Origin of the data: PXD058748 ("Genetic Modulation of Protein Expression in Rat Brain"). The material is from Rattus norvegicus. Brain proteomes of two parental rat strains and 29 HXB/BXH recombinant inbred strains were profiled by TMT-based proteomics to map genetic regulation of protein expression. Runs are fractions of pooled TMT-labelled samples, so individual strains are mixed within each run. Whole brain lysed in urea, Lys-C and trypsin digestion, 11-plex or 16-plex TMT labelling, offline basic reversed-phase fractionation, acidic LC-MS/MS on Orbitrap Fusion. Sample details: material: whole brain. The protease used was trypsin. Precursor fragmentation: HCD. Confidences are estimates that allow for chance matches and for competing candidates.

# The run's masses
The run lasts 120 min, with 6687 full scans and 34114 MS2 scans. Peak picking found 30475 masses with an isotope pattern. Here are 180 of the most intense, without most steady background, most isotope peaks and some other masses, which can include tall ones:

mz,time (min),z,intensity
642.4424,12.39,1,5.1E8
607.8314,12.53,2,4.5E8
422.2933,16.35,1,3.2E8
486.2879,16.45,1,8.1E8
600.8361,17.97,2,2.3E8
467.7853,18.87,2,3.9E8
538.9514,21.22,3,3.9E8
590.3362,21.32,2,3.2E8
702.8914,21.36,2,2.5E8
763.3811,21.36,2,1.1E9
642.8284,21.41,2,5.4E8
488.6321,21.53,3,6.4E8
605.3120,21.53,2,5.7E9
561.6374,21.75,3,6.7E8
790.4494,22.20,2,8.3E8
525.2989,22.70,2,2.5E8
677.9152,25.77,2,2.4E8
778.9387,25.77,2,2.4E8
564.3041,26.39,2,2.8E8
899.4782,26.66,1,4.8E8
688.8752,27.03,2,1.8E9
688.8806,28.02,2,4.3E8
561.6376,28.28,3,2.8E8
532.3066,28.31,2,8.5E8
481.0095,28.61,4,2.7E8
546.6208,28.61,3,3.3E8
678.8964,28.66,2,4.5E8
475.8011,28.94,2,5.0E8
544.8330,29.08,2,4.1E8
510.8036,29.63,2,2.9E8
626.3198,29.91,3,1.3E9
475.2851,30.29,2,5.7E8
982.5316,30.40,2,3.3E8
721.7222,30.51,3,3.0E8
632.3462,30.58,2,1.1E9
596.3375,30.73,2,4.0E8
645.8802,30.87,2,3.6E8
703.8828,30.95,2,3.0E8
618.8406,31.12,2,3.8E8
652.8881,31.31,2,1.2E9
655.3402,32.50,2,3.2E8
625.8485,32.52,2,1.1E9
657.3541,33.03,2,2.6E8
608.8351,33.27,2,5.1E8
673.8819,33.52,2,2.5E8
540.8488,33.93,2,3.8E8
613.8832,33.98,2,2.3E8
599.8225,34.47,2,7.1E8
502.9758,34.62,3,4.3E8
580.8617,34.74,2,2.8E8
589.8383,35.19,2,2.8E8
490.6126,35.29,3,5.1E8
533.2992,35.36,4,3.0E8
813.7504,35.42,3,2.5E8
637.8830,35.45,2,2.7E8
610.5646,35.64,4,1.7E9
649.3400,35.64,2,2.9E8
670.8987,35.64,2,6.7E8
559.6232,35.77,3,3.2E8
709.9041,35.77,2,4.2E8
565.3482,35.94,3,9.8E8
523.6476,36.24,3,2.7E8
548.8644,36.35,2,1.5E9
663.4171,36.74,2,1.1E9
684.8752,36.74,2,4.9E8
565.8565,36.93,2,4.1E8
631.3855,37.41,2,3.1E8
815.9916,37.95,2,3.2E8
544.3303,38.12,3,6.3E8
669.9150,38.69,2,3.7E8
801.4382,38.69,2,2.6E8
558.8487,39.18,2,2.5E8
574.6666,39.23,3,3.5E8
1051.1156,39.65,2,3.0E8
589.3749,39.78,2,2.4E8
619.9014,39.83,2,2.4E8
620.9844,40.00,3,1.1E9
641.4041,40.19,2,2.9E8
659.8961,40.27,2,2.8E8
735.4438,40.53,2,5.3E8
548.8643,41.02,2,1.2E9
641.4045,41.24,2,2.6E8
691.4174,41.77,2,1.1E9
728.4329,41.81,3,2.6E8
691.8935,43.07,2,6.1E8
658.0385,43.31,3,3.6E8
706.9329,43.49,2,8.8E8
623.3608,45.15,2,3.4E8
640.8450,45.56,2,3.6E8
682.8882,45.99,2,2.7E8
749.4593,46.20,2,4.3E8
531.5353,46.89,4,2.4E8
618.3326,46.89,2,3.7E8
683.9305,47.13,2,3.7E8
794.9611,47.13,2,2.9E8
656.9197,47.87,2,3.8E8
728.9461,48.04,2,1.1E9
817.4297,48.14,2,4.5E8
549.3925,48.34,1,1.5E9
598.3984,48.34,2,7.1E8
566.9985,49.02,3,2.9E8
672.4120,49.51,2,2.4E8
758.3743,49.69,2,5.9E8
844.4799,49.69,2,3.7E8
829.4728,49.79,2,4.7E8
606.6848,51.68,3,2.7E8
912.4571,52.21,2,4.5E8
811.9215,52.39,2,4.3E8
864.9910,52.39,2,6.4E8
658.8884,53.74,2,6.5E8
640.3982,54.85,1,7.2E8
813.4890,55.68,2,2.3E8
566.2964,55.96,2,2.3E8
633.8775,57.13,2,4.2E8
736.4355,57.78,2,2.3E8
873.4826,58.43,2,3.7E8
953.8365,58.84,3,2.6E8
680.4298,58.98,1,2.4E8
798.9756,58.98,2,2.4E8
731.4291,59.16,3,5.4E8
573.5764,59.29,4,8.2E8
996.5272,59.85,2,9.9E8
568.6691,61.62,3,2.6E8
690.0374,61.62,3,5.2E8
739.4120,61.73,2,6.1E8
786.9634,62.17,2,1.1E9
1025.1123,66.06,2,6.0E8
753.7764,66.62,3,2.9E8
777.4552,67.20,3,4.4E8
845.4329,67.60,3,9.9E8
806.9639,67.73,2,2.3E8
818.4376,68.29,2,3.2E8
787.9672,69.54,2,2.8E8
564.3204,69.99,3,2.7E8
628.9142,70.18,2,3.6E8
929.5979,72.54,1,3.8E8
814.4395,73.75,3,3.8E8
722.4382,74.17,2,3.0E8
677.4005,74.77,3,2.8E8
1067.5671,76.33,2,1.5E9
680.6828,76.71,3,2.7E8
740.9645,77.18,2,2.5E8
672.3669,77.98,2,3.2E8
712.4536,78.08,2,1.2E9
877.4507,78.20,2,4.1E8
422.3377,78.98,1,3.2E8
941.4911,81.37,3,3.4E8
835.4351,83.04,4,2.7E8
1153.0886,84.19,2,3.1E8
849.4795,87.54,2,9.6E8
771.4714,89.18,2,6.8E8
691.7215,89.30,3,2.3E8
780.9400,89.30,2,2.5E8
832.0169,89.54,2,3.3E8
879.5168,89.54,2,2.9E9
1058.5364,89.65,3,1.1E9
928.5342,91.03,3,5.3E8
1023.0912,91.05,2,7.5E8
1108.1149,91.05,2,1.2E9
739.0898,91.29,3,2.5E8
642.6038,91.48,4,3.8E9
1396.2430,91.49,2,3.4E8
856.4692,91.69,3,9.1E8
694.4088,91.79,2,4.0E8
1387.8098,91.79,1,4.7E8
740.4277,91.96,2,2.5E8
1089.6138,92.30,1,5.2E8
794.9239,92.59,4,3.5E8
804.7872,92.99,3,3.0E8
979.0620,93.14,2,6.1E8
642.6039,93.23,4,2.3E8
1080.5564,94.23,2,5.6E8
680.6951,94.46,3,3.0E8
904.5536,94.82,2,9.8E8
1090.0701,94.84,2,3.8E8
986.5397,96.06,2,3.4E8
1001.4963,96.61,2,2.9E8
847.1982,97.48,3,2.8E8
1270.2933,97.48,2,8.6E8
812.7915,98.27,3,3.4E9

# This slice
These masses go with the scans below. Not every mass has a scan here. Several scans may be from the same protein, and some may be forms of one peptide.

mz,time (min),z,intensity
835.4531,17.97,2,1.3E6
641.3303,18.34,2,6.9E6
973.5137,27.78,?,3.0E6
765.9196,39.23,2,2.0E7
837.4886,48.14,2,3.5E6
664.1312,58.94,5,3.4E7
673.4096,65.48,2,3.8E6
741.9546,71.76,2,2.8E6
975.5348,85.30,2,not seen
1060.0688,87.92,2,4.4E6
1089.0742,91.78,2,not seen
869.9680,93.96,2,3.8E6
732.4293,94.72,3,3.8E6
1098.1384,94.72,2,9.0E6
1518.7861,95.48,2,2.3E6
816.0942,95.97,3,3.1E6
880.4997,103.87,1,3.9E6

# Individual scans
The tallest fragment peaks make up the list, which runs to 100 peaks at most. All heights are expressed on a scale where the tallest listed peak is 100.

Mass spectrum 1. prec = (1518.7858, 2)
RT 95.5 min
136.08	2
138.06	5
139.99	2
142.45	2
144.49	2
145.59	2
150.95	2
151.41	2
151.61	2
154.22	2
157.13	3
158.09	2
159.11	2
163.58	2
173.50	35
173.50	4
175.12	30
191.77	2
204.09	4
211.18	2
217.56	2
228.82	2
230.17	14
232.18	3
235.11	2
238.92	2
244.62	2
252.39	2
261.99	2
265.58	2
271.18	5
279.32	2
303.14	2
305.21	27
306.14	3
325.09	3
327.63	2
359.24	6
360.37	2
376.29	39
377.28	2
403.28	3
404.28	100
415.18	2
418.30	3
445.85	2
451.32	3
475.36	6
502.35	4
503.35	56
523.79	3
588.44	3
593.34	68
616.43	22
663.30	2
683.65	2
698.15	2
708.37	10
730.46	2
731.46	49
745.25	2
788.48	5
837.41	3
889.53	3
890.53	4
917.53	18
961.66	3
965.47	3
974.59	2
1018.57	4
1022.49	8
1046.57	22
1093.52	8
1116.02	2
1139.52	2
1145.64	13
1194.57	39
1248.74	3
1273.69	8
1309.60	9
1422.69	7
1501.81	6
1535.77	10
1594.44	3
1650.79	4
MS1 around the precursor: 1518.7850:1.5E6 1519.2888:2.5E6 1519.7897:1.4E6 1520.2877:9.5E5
Identified fragments:
175.12	y1
359.24	y3
593.34	y5
708.37	y6
837.41	y7
965.47	y8
1022.49	y9
1093.52	y10
1194.57	y11
1309.60	y12
1422.69	y13
1535.77	y14
1650.79	y15
404.28	b1
503.35	b2
616.43	b3
731.46	b4
788.48	b5
917.53	b6
1046.57	b7
1145.64	b8
1273.69	b9
1501.81	b11
158.09	y1-NH3
271.18	y2-NH3
376.29	a1
475.36	a2
588.44	a3
889.53	a6
1018.57	a7
235.11	internal YA
306.14	internal YAA
415.18	internal LDGE
136.08	immonium Y
305.21	tag ion
890.53	a6 isotope
Assignment: (+304.21)-VVLDGEEVQIDILDTAGQEDYAAIR
ID confidence: 0.99
Lower-ranked matches: n/a
Source protein: Ras-related protein Ral-B (Ralb, P36860) (or a close relative)

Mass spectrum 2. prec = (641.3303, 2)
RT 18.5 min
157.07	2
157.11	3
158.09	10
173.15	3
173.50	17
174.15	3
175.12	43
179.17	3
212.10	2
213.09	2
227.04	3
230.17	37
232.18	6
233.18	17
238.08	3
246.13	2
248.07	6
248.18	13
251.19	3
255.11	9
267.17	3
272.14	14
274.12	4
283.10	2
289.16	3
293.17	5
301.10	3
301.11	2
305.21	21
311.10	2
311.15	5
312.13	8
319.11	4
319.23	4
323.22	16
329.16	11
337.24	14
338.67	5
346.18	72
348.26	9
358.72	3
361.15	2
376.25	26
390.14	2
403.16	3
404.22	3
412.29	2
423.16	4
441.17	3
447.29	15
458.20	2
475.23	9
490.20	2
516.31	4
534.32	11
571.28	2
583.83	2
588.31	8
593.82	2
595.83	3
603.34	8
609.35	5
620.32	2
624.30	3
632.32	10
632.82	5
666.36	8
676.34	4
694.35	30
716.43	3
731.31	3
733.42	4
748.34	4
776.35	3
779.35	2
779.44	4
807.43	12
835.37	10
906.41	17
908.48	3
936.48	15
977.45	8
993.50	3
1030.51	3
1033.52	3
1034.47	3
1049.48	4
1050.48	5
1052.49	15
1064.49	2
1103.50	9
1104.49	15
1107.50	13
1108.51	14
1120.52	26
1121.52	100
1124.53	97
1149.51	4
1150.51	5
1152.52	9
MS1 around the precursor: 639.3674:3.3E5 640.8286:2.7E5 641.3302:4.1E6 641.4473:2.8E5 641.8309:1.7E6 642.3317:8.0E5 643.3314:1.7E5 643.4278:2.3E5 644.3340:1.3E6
Identified fragments:
175.12	y1
289.16	y2
346.18	y3
475.23	y4
588.31	y5
748.34	y6
835.37	y7
906.41	y8
376.25	b1
447.29	b2
534.32	b3
694.35	b4
807.43	b5
936.48	b6
993.50	b7
157.11	y1-H2O
158.09	y1-NH3
272.14	y2-NH3
329.16	y3-NH3
458.20	y4-NH3
571.28	y5-NH3
731.31	y6-NH3
516.31	b3-H2O
676.34	b4-H2O
348.26	a1
666.36	a4
779.44	a5
908.48	a6
632.32	precursor-H2O 2+
632.82	precursor-NH3 2+
283.10	internal EGN-H2O
301.10	internal ASC(+57.02)-H2O
301.11	internal EGN
319.11	internal ASC(+57.02)
361.15	internal SC(+57.02)L
403.16	internal C(+57.02)LE
490.20	internal SC(+57.02)LE
305.21	tag ion
Assignment: (+304.21)-AASC(+57.02)LEGNR
ID confidence: 0.99
Lower-ranked matches: n/a
Source protein: 6-phosphogluconolactonase (Pgls, P85971)

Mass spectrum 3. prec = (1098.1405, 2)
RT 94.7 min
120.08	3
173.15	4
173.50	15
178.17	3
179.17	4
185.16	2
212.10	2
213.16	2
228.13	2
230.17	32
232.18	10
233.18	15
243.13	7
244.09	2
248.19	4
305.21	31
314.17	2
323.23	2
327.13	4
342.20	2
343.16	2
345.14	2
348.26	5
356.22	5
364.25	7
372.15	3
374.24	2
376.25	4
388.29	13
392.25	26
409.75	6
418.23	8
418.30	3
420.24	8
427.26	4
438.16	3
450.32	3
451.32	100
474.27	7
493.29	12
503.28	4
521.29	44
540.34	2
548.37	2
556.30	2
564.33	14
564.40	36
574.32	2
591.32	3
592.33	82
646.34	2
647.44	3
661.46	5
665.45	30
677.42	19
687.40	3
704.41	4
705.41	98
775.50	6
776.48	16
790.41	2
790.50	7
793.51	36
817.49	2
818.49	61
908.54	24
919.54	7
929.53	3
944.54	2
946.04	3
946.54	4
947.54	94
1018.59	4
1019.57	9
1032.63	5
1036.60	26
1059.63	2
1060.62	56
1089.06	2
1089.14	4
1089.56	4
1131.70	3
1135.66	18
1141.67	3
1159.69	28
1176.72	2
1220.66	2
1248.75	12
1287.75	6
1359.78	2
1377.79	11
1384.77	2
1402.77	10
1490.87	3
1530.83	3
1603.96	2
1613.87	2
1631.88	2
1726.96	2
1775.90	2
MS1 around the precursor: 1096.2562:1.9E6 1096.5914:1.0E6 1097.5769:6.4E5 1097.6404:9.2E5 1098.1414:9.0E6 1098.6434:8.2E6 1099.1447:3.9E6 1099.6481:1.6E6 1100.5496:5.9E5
Identified fragments:
451.32	y1
564.40	y2
665.45	y3
793.51	y4
908.54	y5
1036.60	y6
1135.66	y7
1248.75	y8
1377.79	y9
1490.87	y10
1603.96	y11
392.25	b1
521.29	b2
592.33	b3
705.41	b4
818.49	b5
947.54	b6
1060.62	b7
1159.69	b8
1287.75	b9
1402.77	b10
1530.83	b11
1631.88	b12
647.44	y3-H2O
775.50	y4-H2O
776.48	y4-NH3
1018.59	y6-H2O
1019.57	y6-NH3
1359.78	y9-H2O
503.28	b2-H2O
574.32	b3-H2O
687.40	b4-H2O
929.53	b6-H2O
1141.67	b8-H2O
1384.77	b10-H2O
1613.87	b12-H2O
1726.96	b13-H2O
364.25	a1
493.29	a2
564.33	a3
677.42	a4
790.50	a5
919.54	a6
1032.63	a7
1131.70	a8
1089.14	precursor-H2O 2+
185.16	internal LV-CO
213.16	internal LV
228.13	internal VQ
243.13	internal LE
244.09	internal QD
314.17	internal EAL
327.13	internal DQT-H2O
342.20	internal ELV
343.16	internal VQD
345.14	internal DQT
356.22	internal LLE
372.15	internal QDQ
427.26	internal EALL
305.21	tag ion
Assignment: (+304.21)-SEALLELVQDQTLK(+304.21)
ID confidence: 0.99
Lower-ranked matches: n/a
Source protein: Spectrin repeat containing nuclear envelope protein 1 (Syne1, A0ABK0LEP2)

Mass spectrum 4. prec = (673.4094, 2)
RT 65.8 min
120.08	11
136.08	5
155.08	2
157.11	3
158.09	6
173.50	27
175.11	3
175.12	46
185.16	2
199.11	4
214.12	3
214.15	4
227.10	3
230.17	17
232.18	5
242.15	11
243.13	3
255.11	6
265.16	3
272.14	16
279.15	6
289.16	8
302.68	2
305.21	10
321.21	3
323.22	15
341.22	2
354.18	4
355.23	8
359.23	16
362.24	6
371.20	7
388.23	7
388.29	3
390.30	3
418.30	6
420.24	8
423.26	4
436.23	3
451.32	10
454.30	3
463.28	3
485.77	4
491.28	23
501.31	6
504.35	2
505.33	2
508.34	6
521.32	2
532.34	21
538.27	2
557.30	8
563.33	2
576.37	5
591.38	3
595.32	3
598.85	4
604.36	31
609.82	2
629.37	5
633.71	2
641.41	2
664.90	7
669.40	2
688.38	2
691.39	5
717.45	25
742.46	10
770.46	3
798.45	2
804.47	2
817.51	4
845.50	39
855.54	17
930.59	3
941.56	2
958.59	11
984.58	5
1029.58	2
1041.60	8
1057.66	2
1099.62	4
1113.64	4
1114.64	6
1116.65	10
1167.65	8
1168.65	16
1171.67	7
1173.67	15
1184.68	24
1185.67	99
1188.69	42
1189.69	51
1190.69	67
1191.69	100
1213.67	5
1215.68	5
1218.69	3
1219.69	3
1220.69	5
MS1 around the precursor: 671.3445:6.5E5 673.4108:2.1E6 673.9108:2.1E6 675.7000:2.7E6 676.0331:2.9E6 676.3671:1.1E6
Identified fragments:
175.12	y1
289.16	y2
388.23	y3
501.31	y4
629.37	y5
742.46	y6
855.54	y7
984.58	y8
362.24	b1
491.28	b2
604.36	b3
717.45	b4
845.50	b5
958.59	b6
1057.66	b7
157.11	y1-H2O
158.09	y1-NH3
272.14	y2-NH3
371.20	y3-NH3
941.56	b6-NH3
463.28	a2
576.37	a3
817.51	a5
930.59	a6
664.90	precursor-NH3 2+
341.22	internal QIV
355.23	internal ILQ
454.30	internal LQIV
305.21	tag ion
Assignment: (+304.21)-GEILQIVNR
ID confidence: 0.99
Lower-ranked matches: n/a
Source protein: Protein associated with LIN7 2, MAGUK p55 family member (Pals2, B5DFE0)

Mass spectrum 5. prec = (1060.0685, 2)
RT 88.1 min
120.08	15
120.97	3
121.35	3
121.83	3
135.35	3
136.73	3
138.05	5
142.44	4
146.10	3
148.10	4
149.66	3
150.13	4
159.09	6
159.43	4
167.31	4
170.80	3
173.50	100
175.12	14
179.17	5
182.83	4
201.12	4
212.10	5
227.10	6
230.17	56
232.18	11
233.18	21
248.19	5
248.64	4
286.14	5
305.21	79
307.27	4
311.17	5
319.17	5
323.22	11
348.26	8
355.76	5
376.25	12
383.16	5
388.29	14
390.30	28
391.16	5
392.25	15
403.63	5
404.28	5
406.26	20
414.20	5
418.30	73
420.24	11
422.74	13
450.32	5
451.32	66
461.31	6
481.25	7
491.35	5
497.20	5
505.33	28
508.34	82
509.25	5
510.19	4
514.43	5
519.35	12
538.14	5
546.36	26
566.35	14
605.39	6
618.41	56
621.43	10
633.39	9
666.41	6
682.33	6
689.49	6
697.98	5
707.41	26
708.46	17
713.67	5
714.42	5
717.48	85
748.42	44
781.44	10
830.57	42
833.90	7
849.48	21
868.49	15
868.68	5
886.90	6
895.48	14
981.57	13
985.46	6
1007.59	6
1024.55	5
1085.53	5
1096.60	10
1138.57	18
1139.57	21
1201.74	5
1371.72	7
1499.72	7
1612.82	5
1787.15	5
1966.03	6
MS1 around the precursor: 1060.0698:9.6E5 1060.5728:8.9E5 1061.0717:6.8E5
Identified fragments:
451.32	y1
508.34	y2
621.43	y3
708.46	y4
868.49	y5
981.57	y6
1096.60	y7
1371.72	y9
418.30	b1
546.36	b2
633.39	b3
748.42	b4
895.48	b5
1138.57	b7
390.30	a1
605.39	a3
391.16	internal DFQ
120.08	immonium F
305.21	tag ion
1139.57	b7 isotope
Assignment: (+304.21)-LQSDFQDLC(+57.02)SIGK(+304.21)
ID confidence: 0.99
Lower-ranked matches: n/a
Source protein: Spectrin repeat containing nuclear envelope protein 1 (Syne1, A0ABK0LEP2)

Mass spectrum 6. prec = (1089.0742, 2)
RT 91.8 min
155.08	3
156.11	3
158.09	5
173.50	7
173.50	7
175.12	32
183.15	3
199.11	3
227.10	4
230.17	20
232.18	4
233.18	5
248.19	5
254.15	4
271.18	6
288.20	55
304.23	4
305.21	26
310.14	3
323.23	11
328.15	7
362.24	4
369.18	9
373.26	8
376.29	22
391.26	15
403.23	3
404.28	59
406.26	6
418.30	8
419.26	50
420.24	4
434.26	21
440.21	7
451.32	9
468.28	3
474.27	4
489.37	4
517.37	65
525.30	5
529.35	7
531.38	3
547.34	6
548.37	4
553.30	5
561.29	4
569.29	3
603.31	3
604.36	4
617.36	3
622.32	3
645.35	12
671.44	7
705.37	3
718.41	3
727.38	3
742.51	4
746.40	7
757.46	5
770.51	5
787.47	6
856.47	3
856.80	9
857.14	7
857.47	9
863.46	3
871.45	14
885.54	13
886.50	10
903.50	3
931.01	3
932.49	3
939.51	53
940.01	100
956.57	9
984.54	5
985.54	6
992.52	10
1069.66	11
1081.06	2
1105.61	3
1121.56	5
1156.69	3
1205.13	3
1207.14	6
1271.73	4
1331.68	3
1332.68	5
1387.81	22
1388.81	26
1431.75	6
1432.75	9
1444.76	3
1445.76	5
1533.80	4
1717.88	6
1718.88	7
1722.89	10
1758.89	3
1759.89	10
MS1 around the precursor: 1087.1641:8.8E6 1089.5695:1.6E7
Identified fragments:
175.12	y1
288.20	y2
403.23	y3
474.27	y4
603.31	y5
863.46	y7
1431.75	y12
1758.89	y15
419.26	b1
645.35	b3
746.40	b4
158.09	y1-NH3
271.18	y2-NH3
391.26	a1
617.36	a3
718.41	a4
310.14	internal PET-H2O
328.15	internal PET
569.29	internal PTELQ
305.21	tag ion
1432.75	y12 isotope
Assignment: (+304.21)-NPETPTELQFIEADLR
ID confidence: 0.99
Lower-ranked matches: n/a
Source protein: Spectrin repeat containing nuclear envelope protein 1 (Syne1, A0ABK0LEP2)

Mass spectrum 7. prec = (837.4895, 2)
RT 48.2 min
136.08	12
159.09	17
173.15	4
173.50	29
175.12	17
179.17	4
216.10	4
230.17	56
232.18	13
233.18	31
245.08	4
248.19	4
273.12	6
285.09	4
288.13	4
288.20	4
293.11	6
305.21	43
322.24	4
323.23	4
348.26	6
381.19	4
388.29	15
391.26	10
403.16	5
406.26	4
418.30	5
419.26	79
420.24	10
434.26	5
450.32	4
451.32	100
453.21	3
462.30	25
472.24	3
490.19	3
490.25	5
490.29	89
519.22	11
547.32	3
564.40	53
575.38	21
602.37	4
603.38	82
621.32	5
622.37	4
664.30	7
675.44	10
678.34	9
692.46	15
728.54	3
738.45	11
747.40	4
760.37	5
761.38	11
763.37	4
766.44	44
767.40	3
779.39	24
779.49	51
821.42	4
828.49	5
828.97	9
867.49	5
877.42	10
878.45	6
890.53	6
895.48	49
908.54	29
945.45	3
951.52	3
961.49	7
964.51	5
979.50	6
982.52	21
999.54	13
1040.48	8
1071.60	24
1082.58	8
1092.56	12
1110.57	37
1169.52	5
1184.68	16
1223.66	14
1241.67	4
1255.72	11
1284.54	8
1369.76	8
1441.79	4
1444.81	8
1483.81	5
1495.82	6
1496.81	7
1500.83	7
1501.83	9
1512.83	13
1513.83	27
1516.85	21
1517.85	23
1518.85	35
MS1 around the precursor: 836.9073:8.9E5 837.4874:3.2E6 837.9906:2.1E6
Identified fragments:
451.32	y1
564.40	y2
692.46	y3
779.49	y4
908.54	y5
1071.60	y6
1184.68	y7
1255.72	y8
419.26	b1
490.29	b2
603.38	b3
766.44	b4
895.48	b5
982.52	b6
1110.57	b7
1223.66	b8
675.44	y3-NH3
890.53	y5-H2O
878.45	b5-NH3
964.51	b6-H2O
1092.56	b7-H2O
391.26	a1
462.30	a2
575.38	a3
738.45	a4
867.49	a5
1082.58	a7
828.49	precursor-H2O 2+
828.97	precursor-NH3 2+
216.10	internal SQ
293.11	internal YE
136.08	immonium Y
305.21	tag ion
Assignment: (+304.21)-NALYESQLK(+304.21)
ID confidence: 0.99
Lower-ranked matches: n/a
Source protein: Transmembrane protein 181 (Tmem181, A0A8I6GD86)

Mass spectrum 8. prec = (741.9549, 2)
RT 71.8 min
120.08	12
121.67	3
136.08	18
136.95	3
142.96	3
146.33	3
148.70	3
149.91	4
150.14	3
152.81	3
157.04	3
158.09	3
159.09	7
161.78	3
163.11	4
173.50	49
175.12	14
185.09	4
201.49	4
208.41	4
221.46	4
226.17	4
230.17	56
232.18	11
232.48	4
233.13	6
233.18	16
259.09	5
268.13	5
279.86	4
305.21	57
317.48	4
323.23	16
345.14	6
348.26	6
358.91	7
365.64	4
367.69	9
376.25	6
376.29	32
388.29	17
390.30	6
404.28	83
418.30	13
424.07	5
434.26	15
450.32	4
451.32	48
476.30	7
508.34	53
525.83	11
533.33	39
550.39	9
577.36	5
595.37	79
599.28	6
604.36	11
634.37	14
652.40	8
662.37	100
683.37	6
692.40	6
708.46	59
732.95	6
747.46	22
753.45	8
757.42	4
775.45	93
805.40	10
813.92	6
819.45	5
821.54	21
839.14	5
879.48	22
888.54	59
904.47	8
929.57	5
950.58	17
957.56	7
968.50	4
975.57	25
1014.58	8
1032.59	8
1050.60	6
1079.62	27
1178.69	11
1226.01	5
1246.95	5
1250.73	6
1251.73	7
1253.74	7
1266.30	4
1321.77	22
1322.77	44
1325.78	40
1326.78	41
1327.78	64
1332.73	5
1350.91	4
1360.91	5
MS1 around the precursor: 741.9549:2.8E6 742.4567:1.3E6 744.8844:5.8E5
Identified fragments:
451.32	y1
508.34	y2
595.37	y3
708.46	y4
821.54	y5
950.58	y6
1079.62	y7
404.28	b1
533.33	b2
662.37	b3
775.45	b4
888.54	b5
975.57	b6
1032.59	b7
577.36	y3-H2O
957.56	b6-H2O
1014.58	b7-H2O
376.29	a1
634.37	a3
747.46	a4
732.95	precursor-H2O 2+
259.09	internal EE
305.21	tag ion
Assignment: (+304.21)-VEEILSGK(+304.21)
ID confidence: 0.99
Lower-ranked matches: n/a
Source protein: Fatty acyl-CoA reductase 1 (Far1, Q66H50)

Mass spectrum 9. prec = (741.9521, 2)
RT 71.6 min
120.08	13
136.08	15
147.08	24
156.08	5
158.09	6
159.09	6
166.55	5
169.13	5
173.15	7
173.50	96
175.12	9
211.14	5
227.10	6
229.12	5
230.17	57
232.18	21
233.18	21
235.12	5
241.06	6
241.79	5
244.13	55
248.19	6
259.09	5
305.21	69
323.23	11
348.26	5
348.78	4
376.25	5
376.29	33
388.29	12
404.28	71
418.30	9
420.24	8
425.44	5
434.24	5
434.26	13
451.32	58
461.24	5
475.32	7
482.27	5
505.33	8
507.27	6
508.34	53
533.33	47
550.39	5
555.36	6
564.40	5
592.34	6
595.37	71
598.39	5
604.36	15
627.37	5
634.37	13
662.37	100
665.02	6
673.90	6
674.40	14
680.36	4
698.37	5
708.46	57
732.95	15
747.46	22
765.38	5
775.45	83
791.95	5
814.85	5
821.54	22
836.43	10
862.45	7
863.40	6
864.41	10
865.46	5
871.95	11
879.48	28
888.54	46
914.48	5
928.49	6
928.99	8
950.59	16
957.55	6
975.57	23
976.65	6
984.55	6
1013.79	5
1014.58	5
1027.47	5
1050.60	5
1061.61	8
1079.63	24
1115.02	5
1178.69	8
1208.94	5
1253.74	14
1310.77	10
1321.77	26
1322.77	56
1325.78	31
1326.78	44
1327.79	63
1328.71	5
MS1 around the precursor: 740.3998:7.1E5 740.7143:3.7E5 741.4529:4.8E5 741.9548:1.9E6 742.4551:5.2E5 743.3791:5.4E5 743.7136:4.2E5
Same precursor as scan 8 and at about the same time. Recurring here: that scan's b6, y1, y2, y3, y4, y5, y6 and y7.
Identified fragments:
451.32	y1
508.34	y2
595.37	y3
708.46	y4
821.54	y5
950.59	y6
1079.63	y7
404.28	b1
533.33	b2
662.37	b3
775.45	b4
888.54	b5
975.57	b6
1061.61	y7-H2O
957.55	b6-H2O
1014.58	b7-H2O
376.29	a1
505.33	a2
634.37	a3
747.46	a4
732.95	precursor-H2O 2+
259.09	internal EE
305.21	tag ion
Assignment: (+304.21)-VEEILSGK(+304.21)
ID confidence: 0.99
Lower-ranked matches: n/a
Source protein: Fatty acyl-CoA reductase 1 (Far1, Q66H50)

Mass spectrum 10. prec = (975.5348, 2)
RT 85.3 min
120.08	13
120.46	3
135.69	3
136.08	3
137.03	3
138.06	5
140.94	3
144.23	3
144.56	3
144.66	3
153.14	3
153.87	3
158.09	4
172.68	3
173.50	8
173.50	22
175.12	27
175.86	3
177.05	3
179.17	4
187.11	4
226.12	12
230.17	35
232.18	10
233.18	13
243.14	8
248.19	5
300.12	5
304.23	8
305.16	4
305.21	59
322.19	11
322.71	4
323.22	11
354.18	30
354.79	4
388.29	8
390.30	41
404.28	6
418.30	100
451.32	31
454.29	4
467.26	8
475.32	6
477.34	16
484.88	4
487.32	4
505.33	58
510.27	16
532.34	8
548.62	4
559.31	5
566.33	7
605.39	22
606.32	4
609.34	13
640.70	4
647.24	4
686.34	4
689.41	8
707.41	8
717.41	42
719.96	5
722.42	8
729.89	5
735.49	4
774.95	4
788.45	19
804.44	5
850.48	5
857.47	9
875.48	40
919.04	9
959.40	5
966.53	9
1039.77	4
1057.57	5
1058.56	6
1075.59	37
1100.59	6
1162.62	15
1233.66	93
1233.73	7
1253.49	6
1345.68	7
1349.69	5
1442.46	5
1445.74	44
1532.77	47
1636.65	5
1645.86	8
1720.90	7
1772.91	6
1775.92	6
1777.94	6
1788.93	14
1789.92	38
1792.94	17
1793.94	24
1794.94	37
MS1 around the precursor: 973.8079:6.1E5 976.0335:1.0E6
Identified fragments:
175.12	y1
322.19	y2
510.27	y4
609.34	y5
722.42	y6
850.48	y7
1075.59	y9
1162.62	y10
1233.66	y11
1445.74	y13
1532.77	y14
418.30	b1
505.33	b2
717.41	b4
788.45	b5
875.48	b6
1100.59	b8
158.09	y1-NH3
305.16	y2-NH3
1057.57	y9-H2O
1058.56	y9-NH3
487.32	b2-H2O
857.47	b6-H2O
390.30	a1
477.34	a2
689.41	a4
966.53	precursor-H2O 2+
187.11	internal VS
226.12	internal PQ
300.12	internal SPD
354.18	internal PQQ
467.26	internal PQQL
566.33	internal PQQLV
120.08	immonium F
305.21	tag ion
Assignment: (+304.21)-LSPDASPQQLVSTFR
ID confidence: 0.99
Lower-ranked matches: n/a
Source protein: ATP-binding cassette sub-family A member 2 (Abca2, Q9ESR9)

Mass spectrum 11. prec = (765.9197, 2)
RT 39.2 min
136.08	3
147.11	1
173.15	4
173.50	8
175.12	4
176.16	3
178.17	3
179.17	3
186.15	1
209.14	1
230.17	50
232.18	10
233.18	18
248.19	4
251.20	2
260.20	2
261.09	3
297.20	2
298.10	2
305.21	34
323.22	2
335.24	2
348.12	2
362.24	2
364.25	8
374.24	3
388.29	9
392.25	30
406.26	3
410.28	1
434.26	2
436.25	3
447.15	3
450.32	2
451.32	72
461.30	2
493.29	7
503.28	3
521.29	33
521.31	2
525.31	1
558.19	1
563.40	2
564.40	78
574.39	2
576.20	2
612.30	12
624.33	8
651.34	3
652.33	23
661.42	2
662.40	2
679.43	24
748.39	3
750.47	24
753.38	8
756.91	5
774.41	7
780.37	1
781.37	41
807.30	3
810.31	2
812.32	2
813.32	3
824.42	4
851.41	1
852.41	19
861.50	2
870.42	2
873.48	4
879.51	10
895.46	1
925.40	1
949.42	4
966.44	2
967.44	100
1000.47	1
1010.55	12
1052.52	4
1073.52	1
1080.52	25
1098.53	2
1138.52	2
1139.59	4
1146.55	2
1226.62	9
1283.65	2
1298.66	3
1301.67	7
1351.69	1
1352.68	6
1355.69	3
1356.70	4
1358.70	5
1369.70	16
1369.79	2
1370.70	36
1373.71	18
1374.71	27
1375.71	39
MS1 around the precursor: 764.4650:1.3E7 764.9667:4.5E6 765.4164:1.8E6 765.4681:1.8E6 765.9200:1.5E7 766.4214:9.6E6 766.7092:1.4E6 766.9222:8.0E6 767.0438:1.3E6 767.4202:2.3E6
Identified fragments:
451.32	y1
564.40	y2
679.43	y3
750.47	y4
879.51	y5
1010.55	y6
1139.59	y7
392.25	b1
521.29	b2
652.33	b3
781.37	b4
852.41	b5
967.44	b6
1080.52	b7
661.42	y3-H2O
662.40	y3-NH3
861.50	y5-H2O
503.28	b2-H2O
949.42	b6-H2O
364.25	a1
493.29	a2
624.33	a3
753.38	a4
824.42	a5
1052.52	a7
756.91	precursor-H2O 2+
261.09	internal EM
447.15	internal MEAD
305.21	tag ion
Assignment: (+304.21)-SEMEADIK(+304.21)
ID confidence: 0.99
Lower-ranked matches: n/a
Source protein: Protein associated with LIN7 2, MAGUK p55 family member (Pals2, B5DFE0)

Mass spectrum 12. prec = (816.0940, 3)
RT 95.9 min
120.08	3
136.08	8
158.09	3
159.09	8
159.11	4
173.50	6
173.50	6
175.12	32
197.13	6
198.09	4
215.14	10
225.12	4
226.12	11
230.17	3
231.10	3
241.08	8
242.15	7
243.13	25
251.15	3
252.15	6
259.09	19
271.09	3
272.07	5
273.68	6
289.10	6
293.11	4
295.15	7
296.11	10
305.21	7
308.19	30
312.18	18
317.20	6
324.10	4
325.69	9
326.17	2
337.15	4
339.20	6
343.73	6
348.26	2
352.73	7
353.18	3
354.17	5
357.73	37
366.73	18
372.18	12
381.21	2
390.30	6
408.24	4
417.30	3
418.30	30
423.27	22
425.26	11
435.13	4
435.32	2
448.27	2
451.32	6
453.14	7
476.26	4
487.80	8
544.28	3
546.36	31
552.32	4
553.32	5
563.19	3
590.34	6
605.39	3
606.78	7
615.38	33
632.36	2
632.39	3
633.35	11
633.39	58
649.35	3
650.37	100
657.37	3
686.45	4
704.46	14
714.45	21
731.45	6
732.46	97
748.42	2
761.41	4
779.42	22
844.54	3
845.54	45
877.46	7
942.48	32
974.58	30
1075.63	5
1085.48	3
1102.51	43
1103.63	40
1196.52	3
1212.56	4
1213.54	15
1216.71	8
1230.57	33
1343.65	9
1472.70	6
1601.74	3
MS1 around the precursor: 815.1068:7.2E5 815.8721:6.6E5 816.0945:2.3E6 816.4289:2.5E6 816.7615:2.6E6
Identified fragments:
175.12	y1
312.18	y2
425.26	y3
553.32	y4
650.37	y5
325.69	y5 2+
779.42	y6
942.48	y7
1102.51	y8
1230.57	y9
1343.65	y10
1472.70	y11
1601.74	y12
418.30	b1
546.36	b2
633.39	b3
732.46	b4
845.54	b5
974.58	b6
1103.63	b7
1216.71	b8
158.09	y1-NH3
295.15	y2-NH3
408.24	y3-NH3
633.35	y5-NH3
761.41	y6-H2O
381.21	y6-H2O 2+
1085.48	y8-NH3
1212.56	y9-H2O
1213.54	y9-NH3
606.78	y9-H2O 2+
615.38	b3-H2O
714.45	b4-H2O
390.30	a1
605.39	a3
704.46	a4
1075.63	a7
215.14	internal LE-CO
225.12	internal LE-H2O
226.12	internal PQ
231.10	internal EE-CO
241.08	internal EE-H2O
242.15	internal IQ
243.13	internal LE
251.15	internal LH
259.09	internal EE
289.10	internal QC(+57.02)
293.11	internal YE
296.11	internal C(+57.02)Y-CO
324.10	internal C(+57.02)Y
339.20	internal PQL
354.17	internal LEE-H2O
372.18	internal LEE
435.13	internal C(+57.02)YE-H2O
453.14	internal C(+57.02)YE
476.26	internal PQLH
136.08	immonium Y
305.21	tag ion
Assignment: (+304.21)-LQSVLEEIQC(+57.02)YEPQLHR
ID confidence: 0.99
Lower-ranked matches: n/a
Source protein: Spectrin repeat containing nuclear envelope protein 1 (Syne1, A0ABK0LEP2)

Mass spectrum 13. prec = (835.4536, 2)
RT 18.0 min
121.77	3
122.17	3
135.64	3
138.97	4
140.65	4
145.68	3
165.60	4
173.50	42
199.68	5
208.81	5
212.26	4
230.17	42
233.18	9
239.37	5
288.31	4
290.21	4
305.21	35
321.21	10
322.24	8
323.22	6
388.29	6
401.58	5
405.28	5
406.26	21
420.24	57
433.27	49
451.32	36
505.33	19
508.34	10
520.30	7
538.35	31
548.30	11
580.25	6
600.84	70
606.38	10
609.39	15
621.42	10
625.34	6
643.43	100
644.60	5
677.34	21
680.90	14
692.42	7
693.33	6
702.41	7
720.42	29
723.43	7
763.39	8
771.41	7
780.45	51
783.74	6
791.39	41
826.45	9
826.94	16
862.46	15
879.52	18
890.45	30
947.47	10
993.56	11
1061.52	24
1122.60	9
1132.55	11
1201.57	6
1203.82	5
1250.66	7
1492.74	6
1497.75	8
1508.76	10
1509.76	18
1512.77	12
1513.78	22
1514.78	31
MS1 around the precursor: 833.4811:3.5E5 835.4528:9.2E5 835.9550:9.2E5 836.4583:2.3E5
Identified fragments:
451.32	y1
538.35	y2
609.39	y3
723.43	y4
780.45	y5
879.52	y6
993.56	y7
1122.60	y8
1250.66	y9
420.24	b1
548.30	b2
677.34	b3
791.39	b4
890.45	b5
947.47	b6
1061.52	b7
1132.55	b8
1201.57	b9-H2O
520.30	a2
763.39	a4
862.46	a5
826.45	precursor-H2O 2+
826.94	precursor-NH3 2+
305.21	tag ion
Assignment: (+304.21)-DQENVGNASK(+304.21)
ID confidence: 0.99
Lower-ranked matches: n/a
Source protein: Intersectin 2 (Itsn2, A0A8I6A8K6)

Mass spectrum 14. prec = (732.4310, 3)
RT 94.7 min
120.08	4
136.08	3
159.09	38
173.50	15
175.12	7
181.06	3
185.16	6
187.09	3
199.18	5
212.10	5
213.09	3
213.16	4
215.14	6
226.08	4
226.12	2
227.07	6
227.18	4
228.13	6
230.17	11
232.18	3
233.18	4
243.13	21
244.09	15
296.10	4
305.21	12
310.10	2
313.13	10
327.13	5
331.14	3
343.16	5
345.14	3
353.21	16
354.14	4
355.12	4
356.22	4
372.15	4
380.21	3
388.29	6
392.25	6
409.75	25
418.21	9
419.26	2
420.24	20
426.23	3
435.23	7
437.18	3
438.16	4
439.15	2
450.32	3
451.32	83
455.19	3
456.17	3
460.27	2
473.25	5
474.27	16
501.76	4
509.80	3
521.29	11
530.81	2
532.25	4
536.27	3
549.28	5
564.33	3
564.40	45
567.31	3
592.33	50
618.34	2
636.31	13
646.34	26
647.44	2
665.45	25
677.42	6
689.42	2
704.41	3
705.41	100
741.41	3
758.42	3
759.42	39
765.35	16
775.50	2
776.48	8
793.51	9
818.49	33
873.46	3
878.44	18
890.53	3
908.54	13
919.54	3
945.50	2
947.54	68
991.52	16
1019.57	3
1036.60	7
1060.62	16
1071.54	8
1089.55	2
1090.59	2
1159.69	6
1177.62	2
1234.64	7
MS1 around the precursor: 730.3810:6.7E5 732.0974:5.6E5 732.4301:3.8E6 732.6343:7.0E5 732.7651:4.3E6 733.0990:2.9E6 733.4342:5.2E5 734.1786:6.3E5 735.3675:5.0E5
The same neutral mass as scan 3, at another charge and at about the same time. The peaks in common include scan 3's b7, b8, y1, y2, y3, y4, y5 and y6.
Identified fragments:
451.32	y1
564.40	y2
665.45	y3
793.51	y4
908.54	y5
1036.60	y6
392.25	b1
521.29	b2
592.33	b3
705.41	b4
818.49	b5
947.54	b6
1060.62	b7
1159.69	b8
647.44	y3-H2O
775.50	y4-H2O
776.48	y4-NH3
890.53	y5-H2O
1019.57	y6-NH3
509.80	y6-H2O 2+
564.33	a3
677.42	a4
919.54	a6
185.16	internal LV-CO
199.18	internal LL-CO
213.16	internal LV
215.14	internal TL
227.18	internal LL
228.13	internal VQ
243.13	internal LE
244.09	internal QD
327.13	internal DQT-H2O
343.16	internal VQD
345.14	internal DQT
356.22	internal LLE
372.15	internal QDQ
305.21	tag ion
Assignment: (+304.21)-SEALLELVQDQTLK(+304.21)
ID confidence: 0.99
Lower-ranked matches: n/a
Source protein: Spectrin repeat containing nuclear envelope protein 1 (Syne1, A0ABK0LEP2)

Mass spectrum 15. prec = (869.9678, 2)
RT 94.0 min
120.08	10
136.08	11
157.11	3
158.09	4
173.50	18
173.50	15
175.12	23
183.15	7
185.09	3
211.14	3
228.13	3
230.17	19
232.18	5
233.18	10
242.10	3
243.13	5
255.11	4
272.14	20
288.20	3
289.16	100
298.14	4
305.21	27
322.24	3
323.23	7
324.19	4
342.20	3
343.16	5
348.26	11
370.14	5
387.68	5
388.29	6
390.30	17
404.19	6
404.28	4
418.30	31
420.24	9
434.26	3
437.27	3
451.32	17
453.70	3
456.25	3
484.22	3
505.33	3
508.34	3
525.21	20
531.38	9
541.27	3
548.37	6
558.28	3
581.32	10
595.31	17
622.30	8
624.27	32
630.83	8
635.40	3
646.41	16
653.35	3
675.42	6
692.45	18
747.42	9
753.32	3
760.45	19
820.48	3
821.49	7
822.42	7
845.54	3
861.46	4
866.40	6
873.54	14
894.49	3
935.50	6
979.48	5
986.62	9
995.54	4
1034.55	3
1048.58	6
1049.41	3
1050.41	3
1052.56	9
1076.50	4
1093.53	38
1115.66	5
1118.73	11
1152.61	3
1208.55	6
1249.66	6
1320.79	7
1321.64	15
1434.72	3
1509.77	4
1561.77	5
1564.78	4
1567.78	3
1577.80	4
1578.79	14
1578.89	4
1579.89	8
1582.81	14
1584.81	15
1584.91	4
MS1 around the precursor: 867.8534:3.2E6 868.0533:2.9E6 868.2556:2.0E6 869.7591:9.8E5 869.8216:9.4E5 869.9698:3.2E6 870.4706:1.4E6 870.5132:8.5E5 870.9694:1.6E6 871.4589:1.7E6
Identified fragments:
175.12	y1
289.16	y2
404.19	y3
624.27	y5
753.32	y6
866.40	y7
979.48	y8
1093.53	y9
1208.55	y10
1321.64	y11
418.30	b1
531.38	b2
646.41	b3
760.45	b4
873.54	b5
986.62	b6
1115.66	b7
157.11	y1-H2O
158.09	y1-NH3
272.14	y2-NH3
1076.50	y9-NH3
390.30	a1
845.54	a5
861.46	precursor-NH3 2+
228.13	internal NL
243.13	internal LE
343.16	internal LDN
456.25	internal LDNL
136.08	immonium Y
305.21	tag ion
Assignment: (+304.21)-ILDNLLEGYDNR
ID confidence: 0.99
Lower-ranked matches: n/a
Source protein: Gamma-aminobutyric acid receptor subunit alpha-6 (Gabra6, P30191)
Likely co-fragmented peptide: (+304.21)-DSDLSLLPPPLLR/2 at m/z 870.52, with y2 288.20, b3 622.30, y6 692.45, b5 822.42, b6 935.50, b7 1048.58, y10 1118.73, y12 1320.79

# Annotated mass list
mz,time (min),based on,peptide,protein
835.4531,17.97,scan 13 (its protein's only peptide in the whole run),(+304.21)-DQENVGNASK(+304.21),Itsn2 (rests on one peptide)
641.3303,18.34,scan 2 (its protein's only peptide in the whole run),(+304.21)-AASC(+57.02)LEGNR,Pgls (rests on one peptide)
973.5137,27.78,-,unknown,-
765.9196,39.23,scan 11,(+304.21)-SEMEADIK(+304.21),Pals2
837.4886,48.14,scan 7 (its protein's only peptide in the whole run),(+304.21)-NALYESQLK(+304.21),Tmem181 (rests on one peptide)
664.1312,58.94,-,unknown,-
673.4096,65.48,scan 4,(+304.21)-GEILQIVNR,Pals2
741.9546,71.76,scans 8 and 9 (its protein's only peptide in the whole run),(+304.21)-VEEILSGK(+304.21),Far1 (rests on one peptide)
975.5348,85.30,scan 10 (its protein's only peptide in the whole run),(+304.21)-LSPDASPQQLVSTFR,Abca2 (rests on one peptide)
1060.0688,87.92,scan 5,(+304.21)-LQSDFQDLC(+57.02)SIGK(+304.21),Syne1
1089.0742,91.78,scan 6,(+304.21)-NPETPTELQFIEADLR,Syne1
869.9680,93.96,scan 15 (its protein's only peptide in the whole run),(+304.21)-ILDNLLEGYDNR,Gabra6 (rests on one peptide)
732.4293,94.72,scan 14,(+304.21)-SEALLELVQDQTLK(+304.21),Syne1
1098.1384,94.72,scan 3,(+304.21)-SEALLELVQDQTLK(+304.21),Syne1
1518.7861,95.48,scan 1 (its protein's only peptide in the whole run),(+304.21)-VVLDGEEVQIDILDTAGQEDYAAIR,Ralb (or a close relative) (rests on one peptide)
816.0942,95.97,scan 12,(+304.21)-LQSVLEEIQC(+57.02)YEPQLHR,Syne1
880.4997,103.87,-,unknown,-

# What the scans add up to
- Scans 3, 5, 6, 12 and 14: 4 peptides of Spectrin repeat containing nuclear envelope protein 1 (Syne1, A0ABK0LEP2). These scans cover residues 2255-2270, 3204-3220, 3868-3881 and 3887-3899 of its 8820 residues.
- Scans 4 and 11: 2 peptides of Protein associated with LIN7 2, MAGUK p55 family member (Pals2, B5DFE0). These scans cover residues 272-280 and 419-426 of its 566 residues.